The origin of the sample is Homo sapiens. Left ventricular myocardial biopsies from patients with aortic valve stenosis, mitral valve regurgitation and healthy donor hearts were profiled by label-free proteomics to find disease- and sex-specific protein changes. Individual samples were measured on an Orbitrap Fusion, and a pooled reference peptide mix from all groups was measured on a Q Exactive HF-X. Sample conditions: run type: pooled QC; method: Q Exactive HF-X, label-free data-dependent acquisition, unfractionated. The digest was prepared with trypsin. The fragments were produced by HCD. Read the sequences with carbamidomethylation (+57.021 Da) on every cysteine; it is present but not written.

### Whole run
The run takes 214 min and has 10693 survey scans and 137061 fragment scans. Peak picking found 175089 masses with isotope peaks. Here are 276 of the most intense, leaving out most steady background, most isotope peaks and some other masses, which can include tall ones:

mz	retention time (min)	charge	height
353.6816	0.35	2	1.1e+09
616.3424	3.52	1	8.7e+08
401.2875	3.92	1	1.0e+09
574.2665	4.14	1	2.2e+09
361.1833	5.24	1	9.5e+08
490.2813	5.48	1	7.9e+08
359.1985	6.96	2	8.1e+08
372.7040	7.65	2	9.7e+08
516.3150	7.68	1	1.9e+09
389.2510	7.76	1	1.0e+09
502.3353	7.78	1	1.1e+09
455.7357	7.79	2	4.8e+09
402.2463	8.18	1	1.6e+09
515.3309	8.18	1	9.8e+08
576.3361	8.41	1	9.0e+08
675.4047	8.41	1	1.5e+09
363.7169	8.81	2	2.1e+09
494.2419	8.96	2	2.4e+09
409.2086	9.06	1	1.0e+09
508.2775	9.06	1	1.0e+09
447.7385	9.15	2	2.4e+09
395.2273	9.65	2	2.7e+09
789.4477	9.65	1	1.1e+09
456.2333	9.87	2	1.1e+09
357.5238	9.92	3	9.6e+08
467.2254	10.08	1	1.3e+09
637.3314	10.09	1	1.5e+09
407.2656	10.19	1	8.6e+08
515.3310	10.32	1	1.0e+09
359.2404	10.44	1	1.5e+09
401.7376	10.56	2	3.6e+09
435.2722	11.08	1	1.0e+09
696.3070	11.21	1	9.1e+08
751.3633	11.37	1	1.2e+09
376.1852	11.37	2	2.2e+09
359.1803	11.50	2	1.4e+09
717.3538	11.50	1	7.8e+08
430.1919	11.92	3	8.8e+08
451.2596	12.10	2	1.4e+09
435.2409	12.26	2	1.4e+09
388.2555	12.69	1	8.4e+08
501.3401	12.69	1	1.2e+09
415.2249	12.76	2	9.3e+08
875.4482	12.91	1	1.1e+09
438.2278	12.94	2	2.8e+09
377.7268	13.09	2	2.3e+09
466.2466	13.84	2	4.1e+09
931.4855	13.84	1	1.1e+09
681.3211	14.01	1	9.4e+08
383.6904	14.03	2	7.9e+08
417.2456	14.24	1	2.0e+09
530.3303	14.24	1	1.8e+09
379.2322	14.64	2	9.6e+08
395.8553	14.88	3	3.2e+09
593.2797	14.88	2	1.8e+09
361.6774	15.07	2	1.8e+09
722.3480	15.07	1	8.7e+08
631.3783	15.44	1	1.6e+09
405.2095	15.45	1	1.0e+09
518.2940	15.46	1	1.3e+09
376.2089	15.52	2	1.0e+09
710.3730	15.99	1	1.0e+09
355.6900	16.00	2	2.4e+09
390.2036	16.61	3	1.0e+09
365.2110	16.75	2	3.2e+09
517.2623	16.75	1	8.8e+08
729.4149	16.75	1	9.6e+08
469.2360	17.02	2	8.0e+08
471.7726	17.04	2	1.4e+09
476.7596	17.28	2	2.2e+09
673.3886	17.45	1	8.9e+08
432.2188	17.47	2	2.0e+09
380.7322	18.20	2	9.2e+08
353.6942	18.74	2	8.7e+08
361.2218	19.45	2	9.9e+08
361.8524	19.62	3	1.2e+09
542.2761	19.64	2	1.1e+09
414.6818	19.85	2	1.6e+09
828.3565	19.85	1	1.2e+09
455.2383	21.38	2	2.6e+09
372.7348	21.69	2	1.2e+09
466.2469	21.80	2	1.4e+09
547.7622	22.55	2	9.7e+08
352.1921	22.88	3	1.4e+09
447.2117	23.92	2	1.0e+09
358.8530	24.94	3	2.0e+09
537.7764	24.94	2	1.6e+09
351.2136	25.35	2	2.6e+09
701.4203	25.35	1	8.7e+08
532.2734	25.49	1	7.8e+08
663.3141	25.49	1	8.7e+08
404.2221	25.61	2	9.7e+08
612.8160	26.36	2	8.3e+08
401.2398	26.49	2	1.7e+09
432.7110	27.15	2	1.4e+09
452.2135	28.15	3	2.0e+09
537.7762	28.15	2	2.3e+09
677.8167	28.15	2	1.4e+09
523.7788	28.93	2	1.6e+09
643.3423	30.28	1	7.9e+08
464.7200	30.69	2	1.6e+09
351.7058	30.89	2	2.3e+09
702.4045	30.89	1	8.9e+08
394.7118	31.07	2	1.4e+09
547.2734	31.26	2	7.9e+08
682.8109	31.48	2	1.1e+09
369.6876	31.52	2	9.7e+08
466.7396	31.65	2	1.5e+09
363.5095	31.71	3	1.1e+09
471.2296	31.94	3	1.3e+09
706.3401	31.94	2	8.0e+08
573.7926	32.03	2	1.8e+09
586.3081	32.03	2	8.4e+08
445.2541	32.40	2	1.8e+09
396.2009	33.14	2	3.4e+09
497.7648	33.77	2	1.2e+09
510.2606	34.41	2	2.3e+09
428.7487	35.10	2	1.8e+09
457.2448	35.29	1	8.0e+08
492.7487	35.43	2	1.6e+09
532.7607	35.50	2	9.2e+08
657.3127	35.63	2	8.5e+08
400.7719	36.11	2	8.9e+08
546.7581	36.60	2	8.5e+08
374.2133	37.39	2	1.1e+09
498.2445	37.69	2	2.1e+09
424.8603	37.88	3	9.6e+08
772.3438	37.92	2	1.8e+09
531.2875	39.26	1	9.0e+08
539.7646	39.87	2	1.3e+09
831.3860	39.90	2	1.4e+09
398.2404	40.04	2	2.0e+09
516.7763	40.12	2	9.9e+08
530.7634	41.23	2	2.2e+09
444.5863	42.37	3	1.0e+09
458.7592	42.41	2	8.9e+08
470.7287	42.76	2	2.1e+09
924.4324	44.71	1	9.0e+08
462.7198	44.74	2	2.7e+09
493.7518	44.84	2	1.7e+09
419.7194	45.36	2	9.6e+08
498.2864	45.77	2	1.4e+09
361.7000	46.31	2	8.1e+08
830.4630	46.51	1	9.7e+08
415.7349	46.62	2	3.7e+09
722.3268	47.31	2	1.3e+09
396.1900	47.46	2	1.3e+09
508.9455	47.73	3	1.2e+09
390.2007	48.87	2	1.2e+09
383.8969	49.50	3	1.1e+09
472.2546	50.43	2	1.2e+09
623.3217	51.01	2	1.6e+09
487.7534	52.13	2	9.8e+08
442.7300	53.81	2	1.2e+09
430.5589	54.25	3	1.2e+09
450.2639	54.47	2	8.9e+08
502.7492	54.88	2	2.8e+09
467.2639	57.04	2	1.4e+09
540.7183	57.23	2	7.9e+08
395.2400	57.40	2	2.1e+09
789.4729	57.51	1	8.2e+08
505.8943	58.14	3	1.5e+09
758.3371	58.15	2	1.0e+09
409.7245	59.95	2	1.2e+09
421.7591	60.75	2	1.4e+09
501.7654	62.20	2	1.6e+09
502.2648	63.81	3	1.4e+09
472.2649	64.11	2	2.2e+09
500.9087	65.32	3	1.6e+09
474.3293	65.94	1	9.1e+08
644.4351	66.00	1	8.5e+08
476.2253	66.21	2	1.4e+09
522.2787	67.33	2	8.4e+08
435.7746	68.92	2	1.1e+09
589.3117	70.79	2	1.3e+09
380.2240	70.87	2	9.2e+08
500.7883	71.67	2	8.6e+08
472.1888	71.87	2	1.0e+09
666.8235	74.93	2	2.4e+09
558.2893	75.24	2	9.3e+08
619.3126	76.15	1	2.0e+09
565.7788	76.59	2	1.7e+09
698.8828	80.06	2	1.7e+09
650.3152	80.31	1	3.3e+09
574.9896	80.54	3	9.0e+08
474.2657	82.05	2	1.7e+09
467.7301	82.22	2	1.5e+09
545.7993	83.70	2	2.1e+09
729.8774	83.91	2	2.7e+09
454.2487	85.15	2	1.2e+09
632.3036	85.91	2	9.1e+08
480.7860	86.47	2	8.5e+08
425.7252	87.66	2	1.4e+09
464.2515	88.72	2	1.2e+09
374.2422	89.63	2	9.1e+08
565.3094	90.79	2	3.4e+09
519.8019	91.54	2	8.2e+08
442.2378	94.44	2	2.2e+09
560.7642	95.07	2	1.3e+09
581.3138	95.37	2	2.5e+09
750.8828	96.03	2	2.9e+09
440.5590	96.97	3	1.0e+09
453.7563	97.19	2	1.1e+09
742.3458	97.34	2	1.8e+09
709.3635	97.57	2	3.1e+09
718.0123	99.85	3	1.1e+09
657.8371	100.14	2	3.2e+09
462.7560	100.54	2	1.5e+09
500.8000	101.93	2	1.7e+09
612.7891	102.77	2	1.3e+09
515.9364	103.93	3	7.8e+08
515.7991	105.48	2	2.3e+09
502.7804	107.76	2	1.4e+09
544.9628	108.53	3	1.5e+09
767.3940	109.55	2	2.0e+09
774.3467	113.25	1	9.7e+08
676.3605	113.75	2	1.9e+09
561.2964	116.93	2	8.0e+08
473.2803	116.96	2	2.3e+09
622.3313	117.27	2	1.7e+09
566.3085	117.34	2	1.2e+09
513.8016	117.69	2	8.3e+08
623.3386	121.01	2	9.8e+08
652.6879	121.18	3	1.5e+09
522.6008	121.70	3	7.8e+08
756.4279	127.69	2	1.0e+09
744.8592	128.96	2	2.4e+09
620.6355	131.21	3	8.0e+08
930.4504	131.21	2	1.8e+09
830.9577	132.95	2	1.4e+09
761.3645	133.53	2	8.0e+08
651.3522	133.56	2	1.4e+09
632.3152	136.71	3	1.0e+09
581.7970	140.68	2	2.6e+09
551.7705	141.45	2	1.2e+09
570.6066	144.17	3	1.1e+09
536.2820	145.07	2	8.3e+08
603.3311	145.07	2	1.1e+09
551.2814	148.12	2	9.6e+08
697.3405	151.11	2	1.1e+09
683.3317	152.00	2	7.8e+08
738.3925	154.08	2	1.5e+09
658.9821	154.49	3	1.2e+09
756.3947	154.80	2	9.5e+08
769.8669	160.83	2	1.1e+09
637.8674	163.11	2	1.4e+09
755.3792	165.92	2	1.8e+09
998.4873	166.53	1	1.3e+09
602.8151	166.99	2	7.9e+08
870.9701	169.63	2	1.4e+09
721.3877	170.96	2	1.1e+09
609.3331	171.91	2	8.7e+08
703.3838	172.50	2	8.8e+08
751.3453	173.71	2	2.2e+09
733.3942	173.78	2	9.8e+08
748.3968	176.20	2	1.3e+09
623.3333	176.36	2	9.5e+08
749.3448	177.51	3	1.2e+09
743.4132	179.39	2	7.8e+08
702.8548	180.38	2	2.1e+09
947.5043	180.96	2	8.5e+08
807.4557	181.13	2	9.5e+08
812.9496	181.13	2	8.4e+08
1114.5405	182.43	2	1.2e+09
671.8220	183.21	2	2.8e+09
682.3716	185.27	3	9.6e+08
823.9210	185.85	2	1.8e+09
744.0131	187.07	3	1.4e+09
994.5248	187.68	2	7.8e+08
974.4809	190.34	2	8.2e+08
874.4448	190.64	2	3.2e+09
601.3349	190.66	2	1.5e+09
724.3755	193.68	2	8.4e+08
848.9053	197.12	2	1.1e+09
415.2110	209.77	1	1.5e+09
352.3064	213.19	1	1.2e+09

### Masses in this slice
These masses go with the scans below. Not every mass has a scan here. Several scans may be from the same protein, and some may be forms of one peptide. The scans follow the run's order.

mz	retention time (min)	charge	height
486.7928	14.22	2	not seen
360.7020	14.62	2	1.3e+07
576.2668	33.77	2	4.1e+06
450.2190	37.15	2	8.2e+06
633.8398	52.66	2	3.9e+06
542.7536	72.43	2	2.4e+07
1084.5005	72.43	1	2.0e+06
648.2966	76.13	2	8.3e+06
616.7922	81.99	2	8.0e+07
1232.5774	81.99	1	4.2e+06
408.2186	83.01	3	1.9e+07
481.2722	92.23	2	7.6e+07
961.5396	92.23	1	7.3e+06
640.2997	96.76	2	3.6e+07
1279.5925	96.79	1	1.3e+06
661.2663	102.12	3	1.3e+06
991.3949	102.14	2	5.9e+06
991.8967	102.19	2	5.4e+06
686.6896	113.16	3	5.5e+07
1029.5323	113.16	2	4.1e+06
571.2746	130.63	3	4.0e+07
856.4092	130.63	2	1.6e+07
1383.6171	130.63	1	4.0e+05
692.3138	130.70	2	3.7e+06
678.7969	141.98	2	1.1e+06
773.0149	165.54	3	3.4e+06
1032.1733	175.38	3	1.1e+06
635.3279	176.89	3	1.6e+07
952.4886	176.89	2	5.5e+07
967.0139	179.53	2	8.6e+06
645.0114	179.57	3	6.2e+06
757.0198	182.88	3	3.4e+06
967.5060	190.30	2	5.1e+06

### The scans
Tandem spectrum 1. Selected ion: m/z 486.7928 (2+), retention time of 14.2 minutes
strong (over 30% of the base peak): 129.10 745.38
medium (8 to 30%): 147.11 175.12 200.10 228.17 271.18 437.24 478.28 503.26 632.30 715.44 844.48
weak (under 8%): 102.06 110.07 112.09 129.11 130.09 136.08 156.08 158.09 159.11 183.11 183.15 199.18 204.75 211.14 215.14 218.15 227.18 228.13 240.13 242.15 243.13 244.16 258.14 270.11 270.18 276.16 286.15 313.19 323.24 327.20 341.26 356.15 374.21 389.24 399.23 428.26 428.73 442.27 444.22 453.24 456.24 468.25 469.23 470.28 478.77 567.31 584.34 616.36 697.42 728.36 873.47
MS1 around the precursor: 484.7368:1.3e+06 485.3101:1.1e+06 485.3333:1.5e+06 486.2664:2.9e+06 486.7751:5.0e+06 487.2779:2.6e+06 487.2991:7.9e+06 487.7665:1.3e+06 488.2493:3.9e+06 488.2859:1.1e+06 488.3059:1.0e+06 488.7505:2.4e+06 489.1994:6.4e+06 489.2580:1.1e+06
Proposed peptide: KEVQVIEK 99%
Protein: Titin (TTN, Q8WZ42)
Assigned peaks: {"102.06": "imm. E", "129.10": "y1-H2O", "130.09": "y1-NH3", "147.11": "y1", "240.13": "b2-H2O", "258.14": "b2", "276.16": "y2", "389.24": "y3", "468.25": "b4-NH3", "478.28": "parent-NH3^2", "567.31": "b5-NH3", "584.34": "b5", "616.36": "y5", "715.44": "y6", "844.48": "y7"}

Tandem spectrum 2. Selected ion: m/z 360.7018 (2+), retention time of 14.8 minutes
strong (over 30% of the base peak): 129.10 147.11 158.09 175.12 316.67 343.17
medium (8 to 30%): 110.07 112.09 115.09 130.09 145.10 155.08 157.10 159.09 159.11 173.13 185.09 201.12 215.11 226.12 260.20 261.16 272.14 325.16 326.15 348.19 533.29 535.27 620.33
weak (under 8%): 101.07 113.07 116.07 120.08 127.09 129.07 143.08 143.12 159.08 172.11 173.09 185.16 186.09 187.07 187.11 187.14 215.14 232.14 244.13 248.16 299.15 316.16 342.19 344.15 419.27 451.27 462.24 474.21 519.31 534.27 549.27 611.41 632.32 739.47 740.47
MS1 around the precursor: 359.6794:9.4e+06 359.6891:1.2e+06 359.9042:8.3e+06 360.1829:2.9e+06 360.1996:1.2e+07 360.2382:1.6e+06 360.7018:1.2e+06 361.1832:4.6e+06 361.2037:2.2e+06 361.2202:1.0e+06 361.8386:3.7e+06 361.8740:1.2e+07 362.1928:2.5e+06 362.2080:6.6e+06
Proposed peptide: VSGTDLK as its M+1 isotope 95%
Protein: Titin (TTN, Q8WZ42)
Assigned peaks: {"129.10": "y1-H2O", "130.09": "y1-NH3", "147.11": "y1", "159.11": "a2", "187.11": "b2", "226.12": "b3-H2O", "244.13": "b3", "260.20": "y2", "533.29": "y5", "620.33": "y6"}

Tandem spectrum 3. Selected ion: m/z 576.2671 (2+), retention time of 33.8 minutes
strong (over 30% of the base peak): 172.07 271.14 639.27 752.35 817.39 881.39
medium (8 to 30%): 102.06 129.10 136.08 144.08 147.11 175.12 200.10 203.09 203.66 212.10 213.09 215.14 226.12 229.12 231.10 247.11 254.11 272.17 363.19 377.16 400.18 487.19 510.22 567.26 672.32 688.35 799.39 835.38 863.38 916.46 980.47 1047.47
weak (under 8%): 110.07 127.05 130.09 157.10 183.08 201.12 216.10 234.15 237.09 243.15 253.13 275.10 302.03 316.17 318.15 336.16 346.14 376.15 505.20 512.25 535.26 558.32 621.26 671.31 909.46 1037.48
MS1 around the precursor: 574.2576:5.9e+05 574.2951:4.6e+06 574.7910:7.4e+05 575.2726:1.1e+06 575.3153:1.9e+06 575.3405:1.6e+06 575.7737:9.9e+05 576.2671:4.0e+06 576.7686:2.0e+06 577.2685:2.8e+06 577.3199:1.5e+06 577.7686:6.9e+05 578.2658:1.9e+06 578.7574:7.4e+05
Proposed peptide: NGVEIEM[+15.9949]SEK 99%
Protein: Titin (TTN, Q8WZ42)
Assigned peaks: {"102.06": "imm. E", "129.10": "y1-H2O", "130.09": "y1-NH3", "144.08": "a2", "147.11": "y1", "157.10": "int. GV", "172.07": "b2", "201.12": "int. VE-CO", "229.12": "int. VE", "243.15": "a3", "253.13": "b3-H2O", "254.11": "b3-NH3", "271.14": "b3", "363.19": "y3", "400.18": "b4", "510.22": "y4", "567.26": "parent-H2O^2", "621.26": "y5-H2O", "639.27": "y5", "688.35": "y6-CH4SO", "752.35": "y6", "817.39": "y7-CH4SO", "863.38": "y7-H2O", "881.39": "y7", "916.46": "y8-CH4SO", "980.47": "y8", "1037.48": "y9"}

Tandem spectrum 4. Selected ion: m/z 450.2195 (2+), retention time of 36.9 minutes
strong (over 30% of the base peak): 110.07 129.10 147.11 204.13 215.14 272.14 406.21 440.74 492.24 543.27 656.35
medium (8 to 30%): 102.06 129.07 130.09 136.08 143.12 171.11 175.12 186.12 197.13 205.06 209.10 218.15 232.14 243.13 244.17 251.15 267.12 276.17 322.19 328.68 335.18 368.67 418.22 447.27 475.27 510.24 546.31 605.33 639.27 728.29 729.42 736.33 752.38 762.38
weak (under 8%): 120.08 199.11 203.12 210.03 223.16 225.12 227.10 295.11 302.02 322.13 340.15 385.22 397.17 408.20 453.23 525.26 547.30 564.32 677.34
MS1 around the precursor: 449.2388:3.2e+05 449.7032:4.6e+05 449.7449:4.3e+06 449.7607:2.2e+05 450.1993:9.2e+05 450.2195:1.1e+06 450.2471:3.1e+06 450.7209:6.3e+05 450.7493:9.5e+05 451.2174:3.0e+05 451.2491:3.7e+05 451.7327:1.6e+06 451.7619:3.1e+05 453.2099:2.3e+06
Proposed peptide: M[+15.9949]FISETR 90%
Protein: Titin (TTN, Q8WZ42)
Assigned peaks: {"102.06": "imm. E", "120.08": "imm. F", "175.12": "y1", "267.12": "a2", "276.17": "y2", "295.11": "b2", "408.20": "b3", "418.22": "parent-CH4SO^2", "492.24": "y4", "605.33": "y5", "752.38": "y6"}

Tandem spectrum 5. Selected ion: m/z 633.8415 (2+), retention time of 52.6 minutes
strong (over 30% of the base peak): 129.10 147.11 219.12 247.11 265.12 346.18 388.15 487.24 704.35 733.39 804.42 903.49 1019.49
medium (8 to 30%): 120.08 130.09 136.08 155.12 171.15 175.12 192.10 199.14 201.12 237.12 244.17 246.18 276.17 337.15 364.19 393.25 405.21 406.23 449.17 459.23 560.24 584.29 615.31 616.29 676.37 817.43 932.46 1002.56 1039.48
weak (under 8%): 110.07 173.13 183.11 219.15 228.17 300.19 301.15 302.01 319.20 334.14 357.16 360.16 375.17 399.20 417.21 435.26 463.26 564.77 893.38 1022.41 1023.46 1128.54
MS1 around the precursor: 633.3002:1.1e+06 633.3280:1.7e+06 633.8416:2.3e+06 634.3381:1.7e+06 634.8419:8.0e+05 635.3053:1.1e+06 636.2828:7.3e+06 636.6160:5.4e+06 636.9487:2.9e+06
Proposed peptide: YTVVAGGNVSTAK 99%
Protein: Titin (TTN, Q8WZ42)
Assigned peaks: {"129.10": "y1-H2O", "130.09": "y1-NH3", "136.08": "imm. Y", "147.11": "y1", "171.15": "int. VV-CO", "199.14": "int. VV", "201.12": "y2-NH3", "237.12": "a2", "247.11": "b2-H2O", "265.12": "b2", "300.19": "int. TVV", "301.15": "int. NVS", "319.20": "y3", "346.18": "b3-H2O", "364.19": "b3", "406.23": "y4", "435.26": "a4", "463.26": "b4", "676.37": "y7", "733.39": "y8", "804.42": "y9", "903.49": "y10", "1002.56": "y11"}

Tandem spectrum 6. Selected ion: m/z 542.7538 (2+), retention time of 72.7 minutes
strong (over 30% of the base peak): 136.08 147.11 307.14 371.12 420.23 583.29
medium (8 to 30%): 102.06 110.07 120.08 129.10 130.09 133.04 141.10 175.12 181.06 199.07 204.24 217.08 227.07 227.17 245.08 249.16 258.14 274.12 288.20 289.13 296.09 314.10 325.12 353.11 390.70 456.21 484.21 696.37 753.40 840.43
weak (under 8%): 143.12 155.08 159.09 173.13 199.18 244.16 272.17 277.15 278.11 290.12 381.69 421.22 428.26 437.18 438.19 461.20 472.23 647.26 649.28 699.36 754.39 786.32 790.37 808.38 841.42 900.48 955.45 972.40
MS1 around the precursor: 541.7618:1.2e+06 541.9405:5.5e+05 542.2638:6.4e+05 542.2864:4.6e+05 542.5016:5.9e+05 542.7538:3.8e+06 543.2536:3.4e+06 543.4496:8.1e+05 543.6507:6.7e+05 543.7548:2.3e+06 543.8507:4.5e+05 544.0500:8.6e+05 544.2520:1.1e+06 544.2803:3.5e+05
Proposed peptide: EDSGLYICK 99%
Protein: Titin (TTN, Q8WZ42)
Assigned peaks: {"102.06": "a1", "129.10": "y1-H2O", "130.09": "y1-NH3", "133.04": "imm. C(cam)", "136.08": "imm. Y", "147.11": "y1", "217.08": "a2", "227.07": "b2-H2O", "245.08": "b2", "249.16": "int. LY-CO", "258.14": "int. SGL", "274.12": "int. IC", "277.15": "int. LY", "289.13": "y2-H2O", "290.12": "y2-NH3", "307.14": "y2", "314.10": "b3-H2O", "371.12": "b4-H2O", "420.23": "y3", "484.21": "b5-H2O", "583.29": "y4", "696.37": "y5", "753.40": "y6", "840.43": "y7", "955.45": "y8"}

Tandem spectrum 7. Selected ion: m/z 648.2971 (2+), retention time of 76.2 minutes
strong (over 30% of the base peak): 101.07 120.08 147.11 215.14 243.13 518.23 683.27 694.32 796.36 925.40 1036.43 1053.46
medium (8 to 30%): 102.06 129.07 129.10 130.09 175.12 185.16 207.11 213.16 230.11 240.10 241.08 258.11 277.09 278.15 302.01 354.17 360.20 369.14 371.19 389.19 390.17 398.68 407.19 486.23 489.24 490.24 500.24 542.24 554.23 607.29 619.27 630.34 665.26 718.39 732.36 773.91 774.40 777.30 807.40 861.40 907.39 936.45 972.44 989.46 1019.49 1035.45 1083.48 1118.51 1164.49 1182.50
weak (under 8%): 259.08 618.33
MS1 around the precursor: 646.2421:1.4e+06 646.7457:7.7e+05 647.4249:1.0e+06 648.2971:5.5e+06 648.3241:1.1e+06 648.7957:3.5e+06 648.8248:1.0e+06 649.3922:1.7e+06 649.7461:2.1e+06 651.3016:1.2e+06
Proposed peptide: IEQEIEM[+15.9949]EMK 99%
Protein: Titin (TTN, Q8WZ42)
Assigned peaks: {"101.07": "imm. Q", "102.06": "imm. E", "129.10": "y1-H2O", "130.09": "y1-NH3", "147.11": "y1", "215.14": "a2", "230.11": "int. EQ-CO", "240.10": "int. EQ-H2O", "243.13": "b2", "258.11": "int. EQ", "259.08": "int. EM[+15.9949]-H2O", "277.09": "int. EM[+15.9949]", "278.15": "y2", "354.17": "b3-NH3", "371.19": "b3", "389.19": "y3-H2O", "390.17": "y3-NH3", "398.68": "y6^2", "407.19": "y3", "490.24": "y4-CH4SO", "500.24": "b4", "518.23": "y8-H2O^2", "554.23": "y4", "665.26": "y5-H2O", "683.27": "y5", "732.36": "y6-CH4SO", "796.36": "y6", "861.40": "y7-CH4SO", "907.39": "y7-H2O", "925.40": "y7", "989.46": "y8-CH4SO", "1035.45": "y8-H2O", "1036.43": "y8-NH3", "1053.46": "y8", "1118.51": "y9-CH4SO", "1164.49": "y9-H2O", "1182.50": "y9"}
Another precursor seems to contribute: LVM[+15.9949]ELSGEM[+15.9949]VR, charge 2, m/z 648.32; its peaks: y1 175.12, b2 213.16, b3 360.20, b4 489.24, y5 607.29, y6 694.32, y7 807.40, y8 936.45, y9 1083.48

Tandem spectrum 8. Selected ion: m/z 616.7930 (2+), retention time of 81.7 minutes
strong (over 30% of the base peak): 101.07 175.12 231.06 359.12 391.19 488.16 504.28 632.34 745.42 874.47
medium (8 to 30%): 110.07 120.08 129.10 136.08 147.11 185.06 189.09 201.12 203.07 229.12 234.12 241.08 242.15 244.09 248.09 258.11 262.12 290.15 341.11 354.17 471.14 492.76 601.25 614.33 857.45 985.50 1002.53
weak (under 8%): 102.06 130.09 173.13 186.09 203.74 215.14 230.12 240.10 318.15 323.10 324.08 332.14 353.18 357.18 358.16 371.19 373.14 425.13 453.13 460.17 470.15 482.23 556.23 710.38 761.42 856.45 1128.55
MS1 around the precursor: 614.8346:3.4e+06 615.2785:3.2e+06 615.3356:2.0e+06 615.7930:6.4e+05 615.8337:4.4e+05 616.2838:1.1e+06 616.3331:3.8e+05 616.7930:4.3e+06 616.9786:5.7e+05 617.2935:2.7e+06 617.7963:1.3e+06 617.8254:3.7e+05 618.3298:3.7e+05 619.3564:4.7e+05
Proposed peptide: DDQELQITDR 99%
Protein: Titin (TTN, Q8WZ42)
Assigned peaks: {"101.07": "imm. Q", "102.06": "imm. E", "175.12": "y1", "203.07": "a2", "215.14": "int. IT", "230.12": "int. QE-CO", "231.06": "b2", "240.10": "int. QE-H2O", "242.15": "int. LQ", "244.09": "int. DQ", "258.11": "int. QE", "290.15": "y2", "341.11": "b3-H2O", "353.18": "int. QEL-H2O", "359.12": "b3", "371.19": "int. QEL", "373.14": "int. DQE", "391.19": "y3", "460.17": "a4", "470.15": "b4-H2O", "471.14": "b4-NH3", "488.16": "b4", "492.76": "y8-H2O^2", "504.28": "y4", "601.25": "b5", "614.33": "y5-H2O", "632.34": "y5", "745.42": "y6", "856.45": "y7-H2O", "857.45": "y7-H2O+i", "874.47": "y7", "985.50": "y8-NH3", "1002.53": "y8"}

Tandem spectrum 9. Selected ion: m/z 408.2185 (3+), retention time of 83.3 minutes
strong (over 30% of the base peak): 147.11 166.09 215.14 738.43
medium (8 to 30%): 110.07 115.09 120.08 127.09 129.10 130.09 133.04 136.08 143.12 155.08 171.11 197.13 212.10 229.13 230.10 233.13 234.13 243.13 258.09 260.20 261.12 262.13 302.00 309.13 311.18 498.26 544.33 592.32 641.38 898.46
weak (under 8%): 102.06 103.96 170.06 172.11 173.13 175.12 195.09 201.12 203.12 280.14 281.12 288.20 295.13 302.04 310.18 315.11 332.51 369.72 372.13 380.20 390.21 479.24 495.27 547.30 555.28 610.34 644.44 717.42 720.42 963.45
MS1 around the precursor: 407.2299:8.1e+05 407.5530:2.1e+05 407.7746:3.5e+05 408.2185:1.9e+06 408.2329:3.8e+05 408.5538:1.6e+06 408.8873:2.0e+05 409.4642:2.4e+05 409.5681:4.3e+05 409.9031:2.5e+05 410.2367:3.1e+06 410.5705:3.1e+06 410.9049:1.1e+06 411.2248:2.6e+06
Proposed peptide: LGGPCPPHFLK 99%
Protein: Titin (TTN, Q8WZ42)
Assigned peaks: {"110.07": "imm. H", "120.08": "imm. F", "129.10": "y1-H2O", "130.09": "y1-NH3", "133.04": "imm. C(cam)", "143.12": "a2", "147.11": "y1", "171.11": "b2", "212.10": "int. GGP", "260.20": "y2", "315.11": "int. GPC", "332.51": "y8^3", "369.72": "y6^2", "372.13": "int. GGPC", "479.24": "int. PPHF", "495.27": "int. PHFL", "498.26": "y8^2", "544.33": "y4", "592.32": "int. PPHFL", "641.38": "y5", "738.43": "y6", "898.46": "y7", "963.45": "b9"}

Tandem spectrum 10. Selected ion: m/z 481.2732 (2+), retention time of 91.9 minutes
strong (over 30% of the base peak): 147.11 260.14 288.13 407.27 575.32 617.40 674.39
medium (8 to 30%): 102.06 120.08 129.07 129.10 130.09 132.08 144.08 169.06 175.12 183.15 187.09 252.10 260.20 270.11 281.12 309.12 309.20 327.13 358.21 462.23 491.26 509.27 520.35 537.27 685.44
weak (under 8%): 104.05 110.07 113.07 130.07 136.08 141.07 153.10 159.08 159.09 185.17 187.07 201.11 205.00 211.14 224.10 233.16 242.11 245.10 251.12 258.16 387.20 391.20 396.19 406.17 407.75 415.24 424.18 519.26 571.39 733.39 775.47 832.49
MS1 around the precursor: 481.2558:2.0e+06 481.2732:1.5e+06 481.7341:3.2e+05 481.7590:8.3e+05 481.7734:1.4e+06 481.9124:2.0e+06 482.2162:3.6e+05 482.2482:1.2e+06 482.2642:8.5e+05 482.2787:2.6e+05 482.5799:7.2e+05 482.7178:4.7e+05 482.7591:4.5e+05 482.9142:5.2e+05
Proposed peptide: EGTGPIFIK 99%
Protein: Titin (TTN, Q8WZ42)
Assigned peaks: {"102.06": "a1", "120.08": "imm. F", "129.10": "y1-H2O", "130.09": "y1-NH3", "147.11": "y1", "159.08": "a2", "169.06": "b2-H2O", "187.07": "b2", "260.20": "y2", "270.11": "b3-H2O", "309.20": "y5^2", "327.13": "b4-H2O", "358.21": "int. PIF", "407.27": "y3", "407.75": "y8-H2O^2", "415.24": "int. GPIF", "424.18": "b5-H2O", "520.35": "y4", "537.27": "b6-H2O", "617.40": "y5", "775.47": "y7", "832.49": "y8"}

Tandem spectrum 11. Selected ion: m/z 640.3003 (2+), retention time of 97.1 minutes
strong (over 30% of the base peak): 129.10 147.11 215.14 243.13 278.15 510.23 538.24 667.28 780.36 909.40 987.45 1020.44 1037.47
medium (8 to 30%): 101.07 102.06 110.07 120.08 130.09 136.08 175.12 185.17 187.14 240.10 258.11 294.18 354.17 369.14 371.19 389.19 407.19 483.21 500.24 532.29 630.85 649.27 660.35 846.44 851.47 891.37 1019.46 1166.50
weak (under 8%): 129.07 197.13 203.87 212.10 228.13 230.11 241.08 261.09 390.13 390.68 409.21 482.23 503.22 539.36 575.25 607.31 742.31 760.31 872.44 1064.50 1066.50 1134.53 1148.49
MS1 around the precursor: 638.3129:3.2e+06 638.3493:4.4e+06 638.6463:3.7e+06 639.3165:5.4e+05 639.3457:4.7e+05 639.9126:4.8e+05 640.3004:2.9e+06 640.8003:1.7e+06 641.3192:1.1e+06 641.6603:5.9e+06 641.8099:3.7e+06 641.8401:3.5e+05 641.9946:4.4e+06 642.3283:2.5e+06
Against scan 7, the neutral mass is about 15.99 Da lighter. Shared peaks include scan 7's b2, b3, b4, y1, y2 and y3. Shifted by that mass, divided by the ion's charge: that scan's y4 to 538.24, y5 to 667.28, y6 to 780.36, y6^2 to 390.68, y7 to 909.40.
Proposed peptide: IEQEIEMEMK 99%
Protein: Titin (TTN, Q8WZ42)
Assigned peaks: {"101.07": "imm. Q", "102.06": "imm. E", "129.10": "y1-H2O", "130.09": "y1-NH3", "147.11": "y1", "215.14": "a2", "230.11": "int. EQ-CO", "240.10": "int. EQ-H2O", "243.13": "b2", "258.11": "int. EQ", "261.09": "int. EM", "278.15": "y2", "354.17": "b3-NH3", "371.19": "b3", "389.19": "y3-H2O", "390.13": "int. EME", "390.68": "y6^2", "407.19": "y3", "482.23": "b4-H2O", "483.21": "b4-NH3", "500.24": "b4", "503.22": "int. EIEM", "510.23": "y8-H2O^2", "538.24": "y4", "575.25": "y9-NH3^2", "649.27": "y5-H2O", "667.28": "y5", "780.36": "y6", "909.40": "y7", "1019.46": "y8-H2O", "1020.44": "y8-NH3", "1037.47": "y8", "1148.49": "y9-H2O", "1166.50": "y9"}

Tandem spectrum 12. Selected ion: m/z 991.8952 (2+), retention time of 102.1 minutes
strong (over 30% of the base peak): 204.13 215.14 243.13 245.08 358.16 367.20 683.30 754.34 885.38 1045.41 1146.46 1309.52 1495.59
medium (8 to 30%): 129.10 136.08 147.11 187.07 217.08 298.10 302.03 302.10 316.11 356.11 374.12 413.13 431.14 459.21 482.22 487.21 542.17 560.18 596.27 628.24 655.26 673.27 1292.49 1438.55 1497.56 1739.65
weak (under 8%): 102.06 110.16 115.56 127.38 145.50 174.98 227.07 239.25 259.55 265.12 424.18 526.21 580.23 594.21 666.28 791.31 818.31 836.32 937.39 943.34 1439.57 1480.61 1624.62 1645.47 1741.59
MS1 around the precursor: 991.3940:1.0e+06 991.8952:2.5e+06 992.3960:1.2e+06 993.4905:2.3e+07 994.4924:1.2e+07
Proposed peptide: LEDEGEYTCMASNDYGK as its M+1 isotope 99%
Protein: Titin (TTN, Q8WZ42)
Assigned peaks: {"102.06": "imm. E", "129.10": "y1-H2O", "136.08": "imm. Y", "147.11": "y1", "187.07": "int. EG", "204.13": "y2", "215.14": "a2", "217.08": "int. ED-CO", "227.07": "int. ED-H2O", "243.13": "b2", "245.08": "int. ED", "265.12": "int. YT", "298.10": "int. EGE-H2O", "302.10": "int. DEG", "316.11": "int. EGE", "356.11": "int. EDE-H2O", "358.16": "b3", "367.20": "y3", "374.12": "int. EDE", "431.14": "int. EDEG", "459.21": "a4", "482.22": "y4", "487.21": "b4", "526.21": "b5-H2O", "596.27": "y5", "655.26": "y11^2", "666.28": "y6-NH3", "673.27": "b6", "683.30": "y6", "754.34": "y7", "836.32": "b7", "885.38": "y8", "937.39": "b8", "1045.41": "y9", "1146.46": "y10", "1292.49": "y11-NH3", "1309.52": "y11", "1438.55": "y12", "1495.59": "y13", "1624.62": "y14", "1739.65": "y15"}

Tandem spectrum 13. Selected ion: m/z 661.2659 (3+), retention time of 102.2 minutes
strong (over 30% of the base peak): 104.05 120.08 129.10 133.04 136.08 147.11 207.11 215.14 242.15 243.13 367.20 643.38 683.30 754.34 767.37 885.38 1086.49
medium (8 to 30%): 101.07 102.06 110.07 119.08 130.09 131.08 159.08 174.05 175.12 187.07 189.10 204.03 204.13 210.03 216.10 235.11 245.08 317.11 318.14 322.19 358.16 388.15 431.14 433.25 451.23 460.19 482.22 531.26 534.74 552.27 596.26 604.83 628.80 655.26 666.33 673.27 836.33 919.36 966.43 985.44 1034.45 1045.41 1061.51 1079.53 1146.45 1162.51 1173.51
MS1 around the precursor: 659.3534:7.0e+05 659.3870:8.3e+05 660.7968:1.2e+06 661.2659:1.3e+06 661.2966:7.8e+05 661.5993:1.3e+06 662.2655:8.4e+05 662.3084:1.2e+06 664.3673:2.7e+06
Proposed peptide: LEDEGEYTCMASNDYGK 99%
Protein: Titin (TTN, Q8WZ42)
Assigned peaks: {"102.06": "imm. E", "104.05": "imm. M", "129.10": "y1-H2O", "130.09": "y1-NH3", "131.08": "int. AS-CO", "133.04": "imm. C(cam)", "136.08": "imm. Y", "147.11": "y1", "159.08": "int. AS", "187.07": "int. EG", "204.13": "y2", "215.14": "a2", "243.13": "b2", "245.08": "int. ED", "317.11": "int. SND", "358.16": "b3", "367.20": "y3", "388.15": "int. ASND", "431.14": "int. EDEG", "482.22": "y4", "596.26": "y5", "655.26": "y11^2", "673.27": "b6", "683.30": "y6", "754.34": "y7", "836.33": "b7", "885.38": "y8", "919.36": "b8-H2O", "1045.41": "y9", "1146.45": "y10"}

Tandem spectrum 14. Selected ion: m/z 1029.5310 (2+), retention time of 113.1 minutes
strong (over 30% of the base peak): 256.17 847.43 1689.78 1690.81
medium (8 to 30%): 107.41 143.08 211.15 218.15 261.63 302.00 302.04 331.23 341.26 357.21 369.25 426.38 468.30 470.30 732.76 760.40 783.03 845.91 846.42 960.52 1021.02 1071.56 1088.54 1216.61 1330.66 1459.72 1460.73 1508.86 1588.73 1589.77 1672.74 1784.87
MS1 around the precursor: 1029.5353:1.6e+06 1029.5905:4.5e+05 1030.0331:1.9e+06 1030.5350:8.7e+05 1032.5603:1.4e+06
Proposed peptide: AALITEENQQLSYEHIAK 99%
Protein: Titin (TTN, Q8WZ42)
Assigned peaks: {"143.08": "b2", "218.15": "y2", "256.17": "b3", "331.23": "y3", "341.26": "a4", "369.25": "b4", "468.30": "y4", "470.30": "b5", "760.40": "y6", "847.43": "y7", "960.52": "y8", "1021.02": "parent-NH3^2", "1071.56": "y9-NH3", "1216.61": "y10", "1330.66": "y11", "1459.72": "y12", "1460.73": "y12+i", "1588.73": "y13", "1689.78": "y14", "1784.87": "y15-H2O"}

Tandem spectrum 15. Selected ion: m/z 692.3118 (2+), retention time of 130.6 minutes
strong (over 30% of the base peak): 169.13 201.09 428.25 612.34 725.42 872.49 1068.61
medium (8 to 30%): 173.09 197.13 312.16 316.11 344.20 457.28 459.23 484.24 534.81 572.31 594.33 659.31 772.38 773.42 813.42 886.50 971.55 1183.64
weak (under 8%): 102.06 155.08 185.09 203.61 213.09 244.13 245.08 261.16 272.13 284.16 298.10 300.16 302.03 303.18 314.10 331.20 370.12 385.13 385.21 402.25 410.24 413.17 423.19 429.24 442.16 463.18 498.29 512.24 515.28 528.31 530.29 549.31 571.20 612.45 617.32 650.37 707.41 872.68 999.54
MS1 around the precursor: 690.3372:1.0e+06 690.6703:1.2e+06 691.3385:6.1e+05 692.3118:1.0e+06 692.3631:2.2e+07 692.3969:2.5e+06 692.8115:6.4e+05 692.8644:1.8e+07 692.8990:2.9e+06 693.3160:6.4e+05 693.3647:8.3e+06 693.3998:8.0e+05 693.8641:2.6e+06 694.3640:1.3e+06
Proposed peptide: [-17.0265]-QSDAGEYTFVAGR 90%
Protein: Titin (TTN, Q8WZ42)
Assigned peaks: {"102.06": "imm. E", "303.18": "y3", "314.10": "b3", "385.13": "b4", "402.25": "y4", "442.16": "b5", "549.31": "y5", "571.20": "b6", "650.37": "y6", "813.42": "y7"}
Another precursor seems to contribute: EAALILGVSPTANK, charge 2, m/z 692.40; its peaks: b2 201.09, b3 272.13, b4 385.21, b5 498.29, y6 617.32, y8 773.42, y9 886.50

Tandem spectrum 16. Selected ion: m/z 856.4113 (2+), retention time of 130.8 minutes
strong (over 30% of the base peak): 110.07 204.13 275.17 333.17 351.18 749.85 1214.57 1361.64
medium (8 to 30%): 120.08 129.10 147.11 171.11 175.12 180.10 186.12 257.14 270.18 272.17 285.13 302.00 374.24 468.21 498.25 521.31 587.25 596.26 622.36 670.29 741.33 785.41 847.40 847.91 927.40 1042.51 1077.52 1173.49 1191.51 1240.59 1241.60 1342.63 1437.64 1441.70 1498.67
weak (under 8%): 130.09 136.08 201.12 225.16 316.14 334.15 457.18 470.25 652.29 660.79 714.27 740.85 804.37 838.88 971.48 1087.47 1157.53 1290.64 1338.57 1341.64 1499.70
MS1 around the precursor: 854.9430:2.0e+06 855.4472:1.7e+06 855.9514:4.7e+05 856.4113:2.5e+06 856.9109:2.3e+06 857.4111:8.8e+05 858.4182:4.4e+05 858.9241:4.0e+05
Proposed peptide: NVHFGDAADYTFVAGK 99%
Protein: Titin (TTN, Q8WZ42)
Assigned peaks: {"110.07": "imm. H", "120.08": "imm. F", "129.10": "y1-H2O", "130.09": "y1-NH3", "136.08": "imm. Y", "147.11": "y1", "171.11": "int. VA", "186.12": "a2", "204.13": "y2", "257.14": "int. HF-CO", "275.17": "y3", "285.13": "int. HF", "333.17": "b3-H2O", "334.15": "b3-NH3", "351.18": "b3", "374.24": "y4", "457.18": "int. HFGD", "470.25": "a4", "498.25": "b4", "521.31": "y5", "587.25": "b11-H2O^2", "596.26": "b11^2", "622.36": "y6", "652.29": "b6-H2O", "660.79": "b12-H2O^2", "670.29": "b6", "740.85": "y14-H2O^2", "741.33": "b7", "749.85": "y14^2", "785.41": "y7", "847.40": "parent-H2O^2", "847.91": "parent-NH3^2", "927.40": "b9", "971.48": "y9", "1042.51": "y10", "1157.53": "y11", "1173.49": "b11-H2O", "1191.51": "b11", "1214.57": "y12", "1338.57": "b12", "1361.64": "y13", "1437.64": "b13"}

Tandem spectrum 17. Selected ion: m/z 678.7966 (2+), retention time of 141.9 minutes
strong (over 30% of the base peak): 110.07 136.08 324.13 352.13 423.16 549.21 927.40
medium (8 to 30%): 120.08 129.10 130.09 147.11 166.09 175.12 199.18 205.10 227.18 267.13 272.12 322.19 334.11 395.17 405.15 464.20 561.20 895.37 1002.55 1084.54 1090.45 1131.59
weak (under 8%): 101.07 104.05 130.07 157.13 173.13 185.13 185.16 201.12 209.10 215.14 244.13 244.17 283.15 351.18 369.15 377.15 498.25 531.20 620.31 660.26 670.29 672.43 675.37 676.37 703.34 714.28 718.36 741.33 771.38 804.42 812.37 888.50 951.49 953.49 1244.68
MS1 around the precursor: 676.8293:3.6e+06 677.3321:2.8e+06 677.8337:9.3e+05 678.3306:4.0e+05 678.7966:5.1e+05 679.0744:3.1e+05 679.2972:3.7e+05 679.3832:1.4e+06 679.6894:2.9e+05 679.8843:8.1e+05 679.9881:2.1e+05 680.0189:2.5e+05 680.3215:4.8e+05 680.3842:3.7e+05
Compared with scan 16, the neutral mass is about 355.23 Da lighter. Recurring here: scan 16's b3, b4, b6, b7 and b9. Shifted by that mass: scan 16's y6 to 267.13 (y2 here).
Proposed peptide: NVHFGDAADYTF 99%
Protein: Titin (TTN, Q8WZ42)
Assigned peaks: {"110.07": "imm. H", "120.08": "imm. F", "136.08": "imm. Y", "166.09": "y1", "267.13": "y2", "351.18": "b3", "464.20": "b9^2", "498.25": "b4", "670.29": "b6", "741.33": "b7", "812.37": "b8", "927.40": "b9", "1090.45": "b10"}

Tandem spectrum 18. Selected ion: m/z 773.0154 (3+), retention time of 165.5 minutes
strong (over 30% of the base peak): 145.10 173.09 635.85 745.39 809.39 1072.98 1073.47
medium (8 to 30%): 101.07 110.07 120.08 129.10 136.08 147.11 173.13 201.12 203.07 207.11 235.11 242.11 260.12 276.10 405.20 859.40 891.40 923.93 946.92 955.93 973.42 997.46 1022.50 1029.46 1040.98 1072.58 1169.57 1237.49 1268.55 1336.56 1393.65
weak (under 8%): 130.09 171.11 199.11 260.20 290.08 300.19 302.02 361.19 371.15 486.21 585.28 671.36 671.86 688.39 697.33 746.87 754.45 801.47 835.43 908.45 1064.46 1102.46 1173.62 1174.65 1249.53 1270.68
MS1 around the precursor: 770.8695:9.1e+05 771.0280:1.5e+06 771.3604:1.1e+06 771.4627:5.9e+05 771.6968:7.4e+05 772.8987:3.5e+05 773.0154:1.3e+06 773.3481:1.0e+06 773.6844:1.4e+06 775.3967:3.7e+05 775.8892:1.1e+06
Proposed peptide: TASFECEVSHFNVPSM[+15.9949]W[+31.9898]LK 75%; else TASFECEVSHFNVP[+15.9949]SMW[+31.9898]LK 10%; else none of these 15%
Protein: Titin (TTN, Q8WZ42)
Assigned peaks for the leading candidate: {"110.07": "imm. H", "120.08": "imm. F", "129.10": "y1-H2O", "130.09": "y1-NH3", "145.10": "a2", "147.11": "y1", "173.09": "b2", "207.11": "int. SF-CO", "235.11": "int. SF", "242.11": "b3-H2O", "260.12": "b3", "260.20": "y2", "290.08": "int. EC", "361.19": "int. FNV", "405.20": "y6^2", "585.28": "y9^2", "697.33": "y11^2", "745.39": "y6-CH4SO", "746.87": "y12^2", "809.39": "y6", "859.40": "y14-CH4SO^2", "891.40": "y14^2", "908.45": "y7", "923.93": "y15-CH4SO^2", "946.92": "y15-H2O^2", "955.93": "y15^2", "997.46": "y16-CH4SO^2", "1022.50": "y8", "1029.46": "y16^2", "1040.98": "y17-CH4SO^2", "1064.46": "y17-NH3^2", "1072.98": "y17^2", "1169.57": "y9", "1393.65": "y11"}

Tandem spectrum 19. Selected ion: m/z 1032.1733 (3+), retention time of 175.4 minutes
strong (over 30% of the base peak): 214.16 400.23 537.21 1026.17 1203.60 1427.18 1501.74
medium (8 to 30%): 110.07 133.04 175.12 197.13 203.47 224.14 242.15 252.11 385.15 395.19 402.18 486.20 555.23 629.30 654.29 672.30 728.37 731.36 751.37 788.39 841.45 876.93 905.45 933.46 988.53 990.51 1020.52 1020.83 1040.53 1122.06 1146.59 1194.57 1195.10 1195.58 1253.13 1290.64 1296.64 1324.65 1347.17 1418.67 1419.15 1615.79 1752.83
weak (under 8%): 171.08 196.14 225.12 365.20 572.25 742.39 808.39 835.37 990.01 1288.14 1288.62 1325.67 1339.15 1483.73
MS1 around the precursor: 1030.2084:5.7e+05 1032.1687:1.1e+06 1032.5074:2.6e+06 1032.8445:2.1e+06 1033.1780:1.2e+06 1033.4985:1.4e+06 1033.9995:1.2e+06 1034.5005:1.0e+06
Proposed peptide: QLCTSVYYTIIHNPNGSGTFIVNDPQR 99%
Protein: Titin (TTN, Q8WZ42)
Assigned peaks: {"110.07": "imm. H", "133.04": "imm. C(cam)", "175.12": "y1", "214.16": "a2", "224.14": "b2-H2O", "225.12": "b2-NH3", "242.15": "b2", "252.11": "int. HN", "365.20": "int. IHN", "385.15": "b3-NH3", "400.23": "y3", "402.18": "b3", "486.20": "b4-NH3", "572.25": "b5-H2O", "629.30": "y5", "672.30": "b6-NH3", "728.37": "y6", "731.36": "b12-H2O^2", "751.37": "y14^2", "788.39": "b13-H2O^2", "808.39": "y15^2", "835.37": "b7-NH3", "841.45": "y7", "876.93": "y16^2", "933.46": "y17^2", "988.53": "y8", "990.01": "y18^2", "990.51": "y18^2+i", "1026.17": "parent-H2O^3", "1040.53": "y19^2", "1122.06": "y20^2", "1146.59": "y10", "1194.57": "y21-H2O^2", "1195.10": "y21-NH3^2", "1203.60": "y21^2", "1253.13": "y22^2", "1288.14": "y23-NH3^2", "1290.64": "y12", "1296.64": "y23^2", "1324.65": "b11-H2O", "1339.15": "b24-H2O^2", "1347.17": "y24^2", "1418.67": "y25-NH3^2", "1427.18": "y25^2", "1483.73": "y26^2", "1501.74": "y14", "1615.79": "y15", "1752.83": "y16"}

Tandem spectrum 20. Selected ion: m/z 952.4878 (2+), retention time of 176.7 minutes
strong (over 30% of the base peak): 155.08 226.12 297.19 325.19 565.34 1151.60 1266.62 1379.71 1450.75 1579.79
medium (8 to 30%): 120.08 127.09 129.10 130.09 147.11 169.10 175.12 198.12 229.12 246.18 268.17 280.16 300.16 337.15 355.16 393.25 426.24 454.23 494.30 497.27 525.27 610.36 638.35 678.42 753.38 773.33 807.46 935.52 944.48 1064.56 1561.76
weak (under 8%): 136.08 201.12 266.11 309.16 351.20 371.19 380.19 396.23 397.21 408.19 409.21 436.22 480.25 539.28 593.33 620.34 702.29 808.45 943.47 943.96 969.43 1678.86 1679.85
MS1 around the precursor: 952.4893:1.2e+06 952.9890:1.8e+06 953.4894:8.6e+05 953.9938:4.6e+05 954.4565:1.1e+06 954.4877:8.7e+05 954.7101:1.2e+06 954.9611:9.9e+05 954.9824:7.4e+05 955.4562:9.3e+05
Proposed peptide: GPAVEALDSEQEIATFVK 99%
Protein: Titin (TTN, Q8WZ42)
Assigned peaks: {"120.08": "imm. F", "127.09": "a2", "129.10": "y1-H2O", "130.09": "y1-NH3", "147.11": "y1", "155.08": "b2", "169.10": "int. PA", "198.12": "a3", "201.12": "int. VE-CO", "226.12": "b3", "229.12": "int. VE", "246.18": "y2", "268.17": "int. PAV", "297.19": "a4", "300.16": "int. AVE", "325.19": "b4", "371.19": "int. QEI", "393.25": "y3", "397.21": "int. PAVE", "426.24": "a5", "436.22": "b5-H2O", "454.23": "b5", "494.30": "y4", "497.27": "a6", "525.27": "b6", "565.34": "y5", "610.36": "a7", "620.34": "b7-H2O", "638.35": "b7", "678.42": "y6", "753.38": "b8", "807.46": "y7", "935.52": "y8", "1064.56": "y9", "1151.60": "y10", "1266.62": "y11", "1379.71": "y12", "1450.75": "y13", "1579.79": "y14", "1678.86": "y15"}

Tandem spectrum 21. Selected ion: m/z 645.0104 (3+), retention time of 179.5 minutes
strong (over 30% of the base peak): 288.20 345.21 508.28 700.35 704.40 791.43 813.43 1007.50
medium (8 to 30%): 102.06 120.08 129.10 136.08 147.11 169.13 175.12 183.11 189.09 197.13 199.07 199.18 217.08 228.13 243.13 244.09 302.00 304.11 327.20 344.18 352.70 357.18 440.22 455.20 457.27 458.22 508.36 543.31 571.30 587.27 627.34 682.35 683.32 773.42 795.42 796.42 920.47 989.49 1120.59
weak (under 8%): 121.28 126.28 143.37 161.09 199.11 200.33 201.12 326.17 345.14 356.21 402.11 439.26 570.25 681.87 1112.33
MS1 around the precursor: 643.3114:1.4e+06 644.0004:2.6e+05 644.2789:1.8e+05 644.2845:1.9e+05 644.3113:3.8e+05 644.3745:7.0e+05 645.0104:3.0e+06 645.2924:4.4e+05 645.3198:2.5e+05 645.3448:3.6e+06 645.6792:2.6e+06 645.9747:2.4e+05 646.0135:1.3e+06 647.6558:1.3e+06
Proposed peptide: INETLELLSESPVYPTK 99%
Protein: Titin (TTN, Q8WZ42)
Assigned peaks: {"102.06": "imm. E", "129.10": "y1-H2O", "136.08": "imm. Y", "147.11": "y1", "169.13": "int. PV-CO", "183.11": "int. LS-H2O", "189.09": "int. SE-CO", "197.13": "int. PV", "199.07": "int. SE-H2O", "199.11": "int. PT", "201.12": "int. LS", "217.08": "int. SE", "228.13": "b2", "243.13": "int. LE", "244.09": "int. NE", "304.11": "int. SES", "326.17": "int. ETL-H2O", "327.20": "y3-H2O", "344.18": "int. ETL", "345.14": "int. NET", "345.21": "y3", "352.70": "y6^2", "357.18": "b3", "440.22": "b4-H2O", "457.27": "int. TLEL", "458.22": "b4", "508.28": "y4", "571.30": "b5", "682.35": "b6-H2O", "683.32": "b6-NH3", "700.35": "b6", "704.40": "y6", "773.42": "y7-H2O", "791.43": "y7", "795.42": "b7-H2O", "796.42": "b7-NH3", "813.43": "b7", "920.47": "y8", "989.49": "y9-H2O", "1007.50": "y9", "1120.59": "y10"}

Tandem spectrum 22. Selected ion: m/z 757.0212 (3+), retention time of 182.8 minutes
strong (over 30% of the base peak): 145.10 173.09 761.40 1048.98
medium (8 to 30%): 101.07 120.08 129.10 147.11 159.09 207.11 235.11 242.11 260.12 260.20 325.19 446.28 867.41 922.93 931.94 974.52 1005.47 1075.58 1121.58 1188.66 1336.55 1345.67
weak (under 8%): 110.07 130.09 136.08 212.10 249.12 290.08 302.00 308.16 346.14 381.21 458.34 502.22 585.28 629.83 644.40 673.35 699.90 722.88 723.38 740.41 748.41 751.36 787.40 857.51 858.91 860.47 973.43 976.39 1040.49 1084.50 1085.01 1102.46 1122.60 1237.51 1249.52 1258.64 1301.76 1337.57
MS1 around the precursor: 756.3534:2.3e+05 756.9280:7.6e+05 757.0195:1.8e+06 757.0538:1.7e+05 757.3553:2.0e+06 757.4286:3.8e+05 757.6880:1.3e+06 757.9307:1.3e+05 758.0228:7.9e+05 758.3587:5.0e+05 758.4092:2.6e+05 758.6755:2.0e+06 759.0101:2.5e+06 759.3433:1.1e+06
Proposed peptide: TASFECEVSHFNVPSMWLK 99%
Protein: Titin (TTN, Q8WZ42)
Assigned peaks: {"110.07": "imm. H", "120.08": "imm. F", "129.10": "y1-H2O", "130.09": "y1-NH3", "145.10": "a2", "147.11": "y1", "159.09": "imm. W", "173.09": "b2", "207.11": "int. SF-CO", "235.11": "int. SF", "242.11": "b3-H2O", "260.12": "b3", "260.20": "y2", "290.08": "int. EC", "381.21": "y6^2", "446.28": "y3", "502.22": "int. PSMW", "629.83": "y10^2", "673.35": "y11^2", "722.88": "y12^2", "723.38": "y12^2+i", "761.40": "y6", "787.40": "y13^2", "858.91": "y14-NH3^2", "860.47": "y7", "867.41": "y14^2", "922.93": "y15-H2O^2", "931.94": "y15^2", "974.52": "y8", "1005.47": "y16^2", "1048.98": "y17^2", "1084.50": "y18^2", "1121.58": "y9", "1258.64": "y10", "1345.67": "y11"}

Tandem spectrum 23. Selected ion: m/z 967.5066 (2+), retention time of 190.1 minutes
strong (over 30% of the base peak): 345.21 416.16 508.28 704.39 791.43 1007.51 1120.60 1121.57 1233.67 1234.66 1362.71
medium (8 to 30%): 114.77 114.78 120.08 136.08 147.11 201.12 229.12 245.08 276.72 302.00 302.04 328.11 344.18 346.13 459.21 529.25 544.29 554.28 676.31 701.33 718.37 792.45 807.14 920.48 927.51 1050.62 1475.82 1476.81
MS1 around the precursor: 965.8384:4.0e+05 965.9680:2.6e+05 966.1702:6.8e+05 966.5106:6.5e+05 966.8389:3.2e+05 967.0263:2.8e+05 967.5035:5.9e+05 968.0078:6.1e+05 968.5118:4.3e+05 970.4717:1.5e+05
Relative to scan 21, this peptide measures about 0.99 Da heavier. Shared peaks include that scan's y1, y3, y4, y6, y7, y8, y9 and y10. Moved by the same mass: scan 21's b2 to 229.12, b4 to 459.21, b6 to 701.33.
Proposed peptide: IN[+0.9840]ETLELLSESPVYPTK 98%
Protein: Titin (TTN, Q8WZ42)
Assigned peaks: {"136.08": "imm. Y", "147.11": "y1", "201.12": "a2", "229.12": "b2", "245.08": "int. N[+0.9840]E", "328.11": "int. N[+0.9840]ET-H2O", "344.18": "int. ETL", "345.21": "y3", "346.13": "int. N[+0.9840]ET", "459.21": "b4", "508.28": "y4", "554.28": "b5-H2O", "701.33": "b6", "704.39": "y6", "791.43": "y7", "920.48": "y8", "927.51": "b8", "1007.51": "y9", "1120.60": "y10", "1233.67": "y11", "1362.71": "y12", "1475.82": "y13"}

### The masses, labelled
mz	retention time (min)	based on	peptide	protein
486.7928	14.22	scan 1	KEVQVIEK	TTN
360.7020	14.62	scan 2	VSGTDLK as its M+1 isotope	TTN
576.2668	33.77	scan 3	NGVEIEM[+15.9949]SEK	TTN
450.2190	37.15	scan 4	M[+15.9949]FISETR	TTN
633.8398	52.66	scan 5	YTVVAGGNVSTAK	TTN
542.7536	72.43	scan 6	EDSGLYICK	TTN
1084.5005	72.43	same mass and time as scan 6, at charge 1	EDSGLYICK	TTN
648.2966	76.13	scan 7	IEQEIEM[+15.9949]EMK	TTN
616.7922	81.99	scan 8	DDQELQITDR	TTN
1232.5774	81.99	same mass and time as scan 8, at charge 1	DDQELQITDR	TTN
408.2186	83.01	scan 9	LGGPCPPHFLK	TTN
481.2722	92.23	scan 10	EGTGPIFIK	TTN
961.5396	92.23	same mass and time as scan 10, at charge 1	EGTGPIFIK	TTN
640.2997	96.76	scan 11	IEQEIEMEMK	TTN
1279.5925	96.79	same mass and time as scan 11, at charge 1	IEQEIEMEMK	TTN
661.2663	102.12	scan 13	LEDEGEYTCMASNDYGK	TTN
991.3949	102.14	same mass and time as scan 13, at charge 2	LEDEGEYTCMASNDYGK	TTN
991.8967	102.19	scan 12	LEDEGEYTCMASNDYGK as its M+1 isotope	TTN
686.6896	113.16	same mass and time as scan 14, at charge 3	AALITEENQQLSYEHIAK	TTN
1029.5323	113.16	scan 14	AALITEENQQLSYEHIAK	TTN
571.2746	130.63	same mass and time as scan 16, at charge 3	NVHFGDAADYTFVAGK	TTN
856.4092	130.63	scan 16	NVHFGDAADYTFVAGK	TTN
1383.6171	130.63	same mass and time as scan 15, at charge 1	[-17.0265]-QSDAGEYTFVAGR	TTN
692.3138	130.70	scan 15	[-17.0265]-QSDAGEYTFVAGR	TTN
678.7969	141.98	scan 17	NVHFGDAADYTF	TTN
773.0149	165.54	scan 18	TASFECEVSHFNVPSM[+15.9949]W[+31.9898]LK (site uncertain)	TTN
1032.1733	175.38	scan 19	QLCTSVYYTIIHNPNGSGTFIVNDPQR	TTN
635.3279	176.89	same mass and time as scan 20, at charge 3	GPAVEALDSEQEIATFVK	TTN
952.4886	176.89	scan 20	GPAVEALDSEQEIATFVK	TTN
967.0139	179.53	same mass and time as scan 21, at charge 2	INETLELLSESPVYPTK	TTN
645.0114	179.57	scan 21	INETLELLSESPVYPTK	TTN
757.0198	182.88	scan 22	TASFECEVSHFNVPSMWLK	TTN
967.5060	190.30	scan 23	IN[+0.9840]ETLELLSESPVYPTK	TTN

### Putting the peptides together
- Scans 1, 2, 3, 4, 5, 6, 7, 8, 9, 10, 11, 12, 13, 14, 15, 16, 17, 18, 19, 20, 21, 22 and 23: 19 peptides of Titin (TTN, Q8WZ42). These scans cover residues 2898-2926, 3029-3044, 3093-3102, 3127-3139, 3154-3161, 3205-3224, 3368-3374, 3444-3453, 3477-3493, 3499-3507, 3567-3583, 3615-3625, 3660-3695, 3742-3759 and 3765-3782 of its 34350 residues.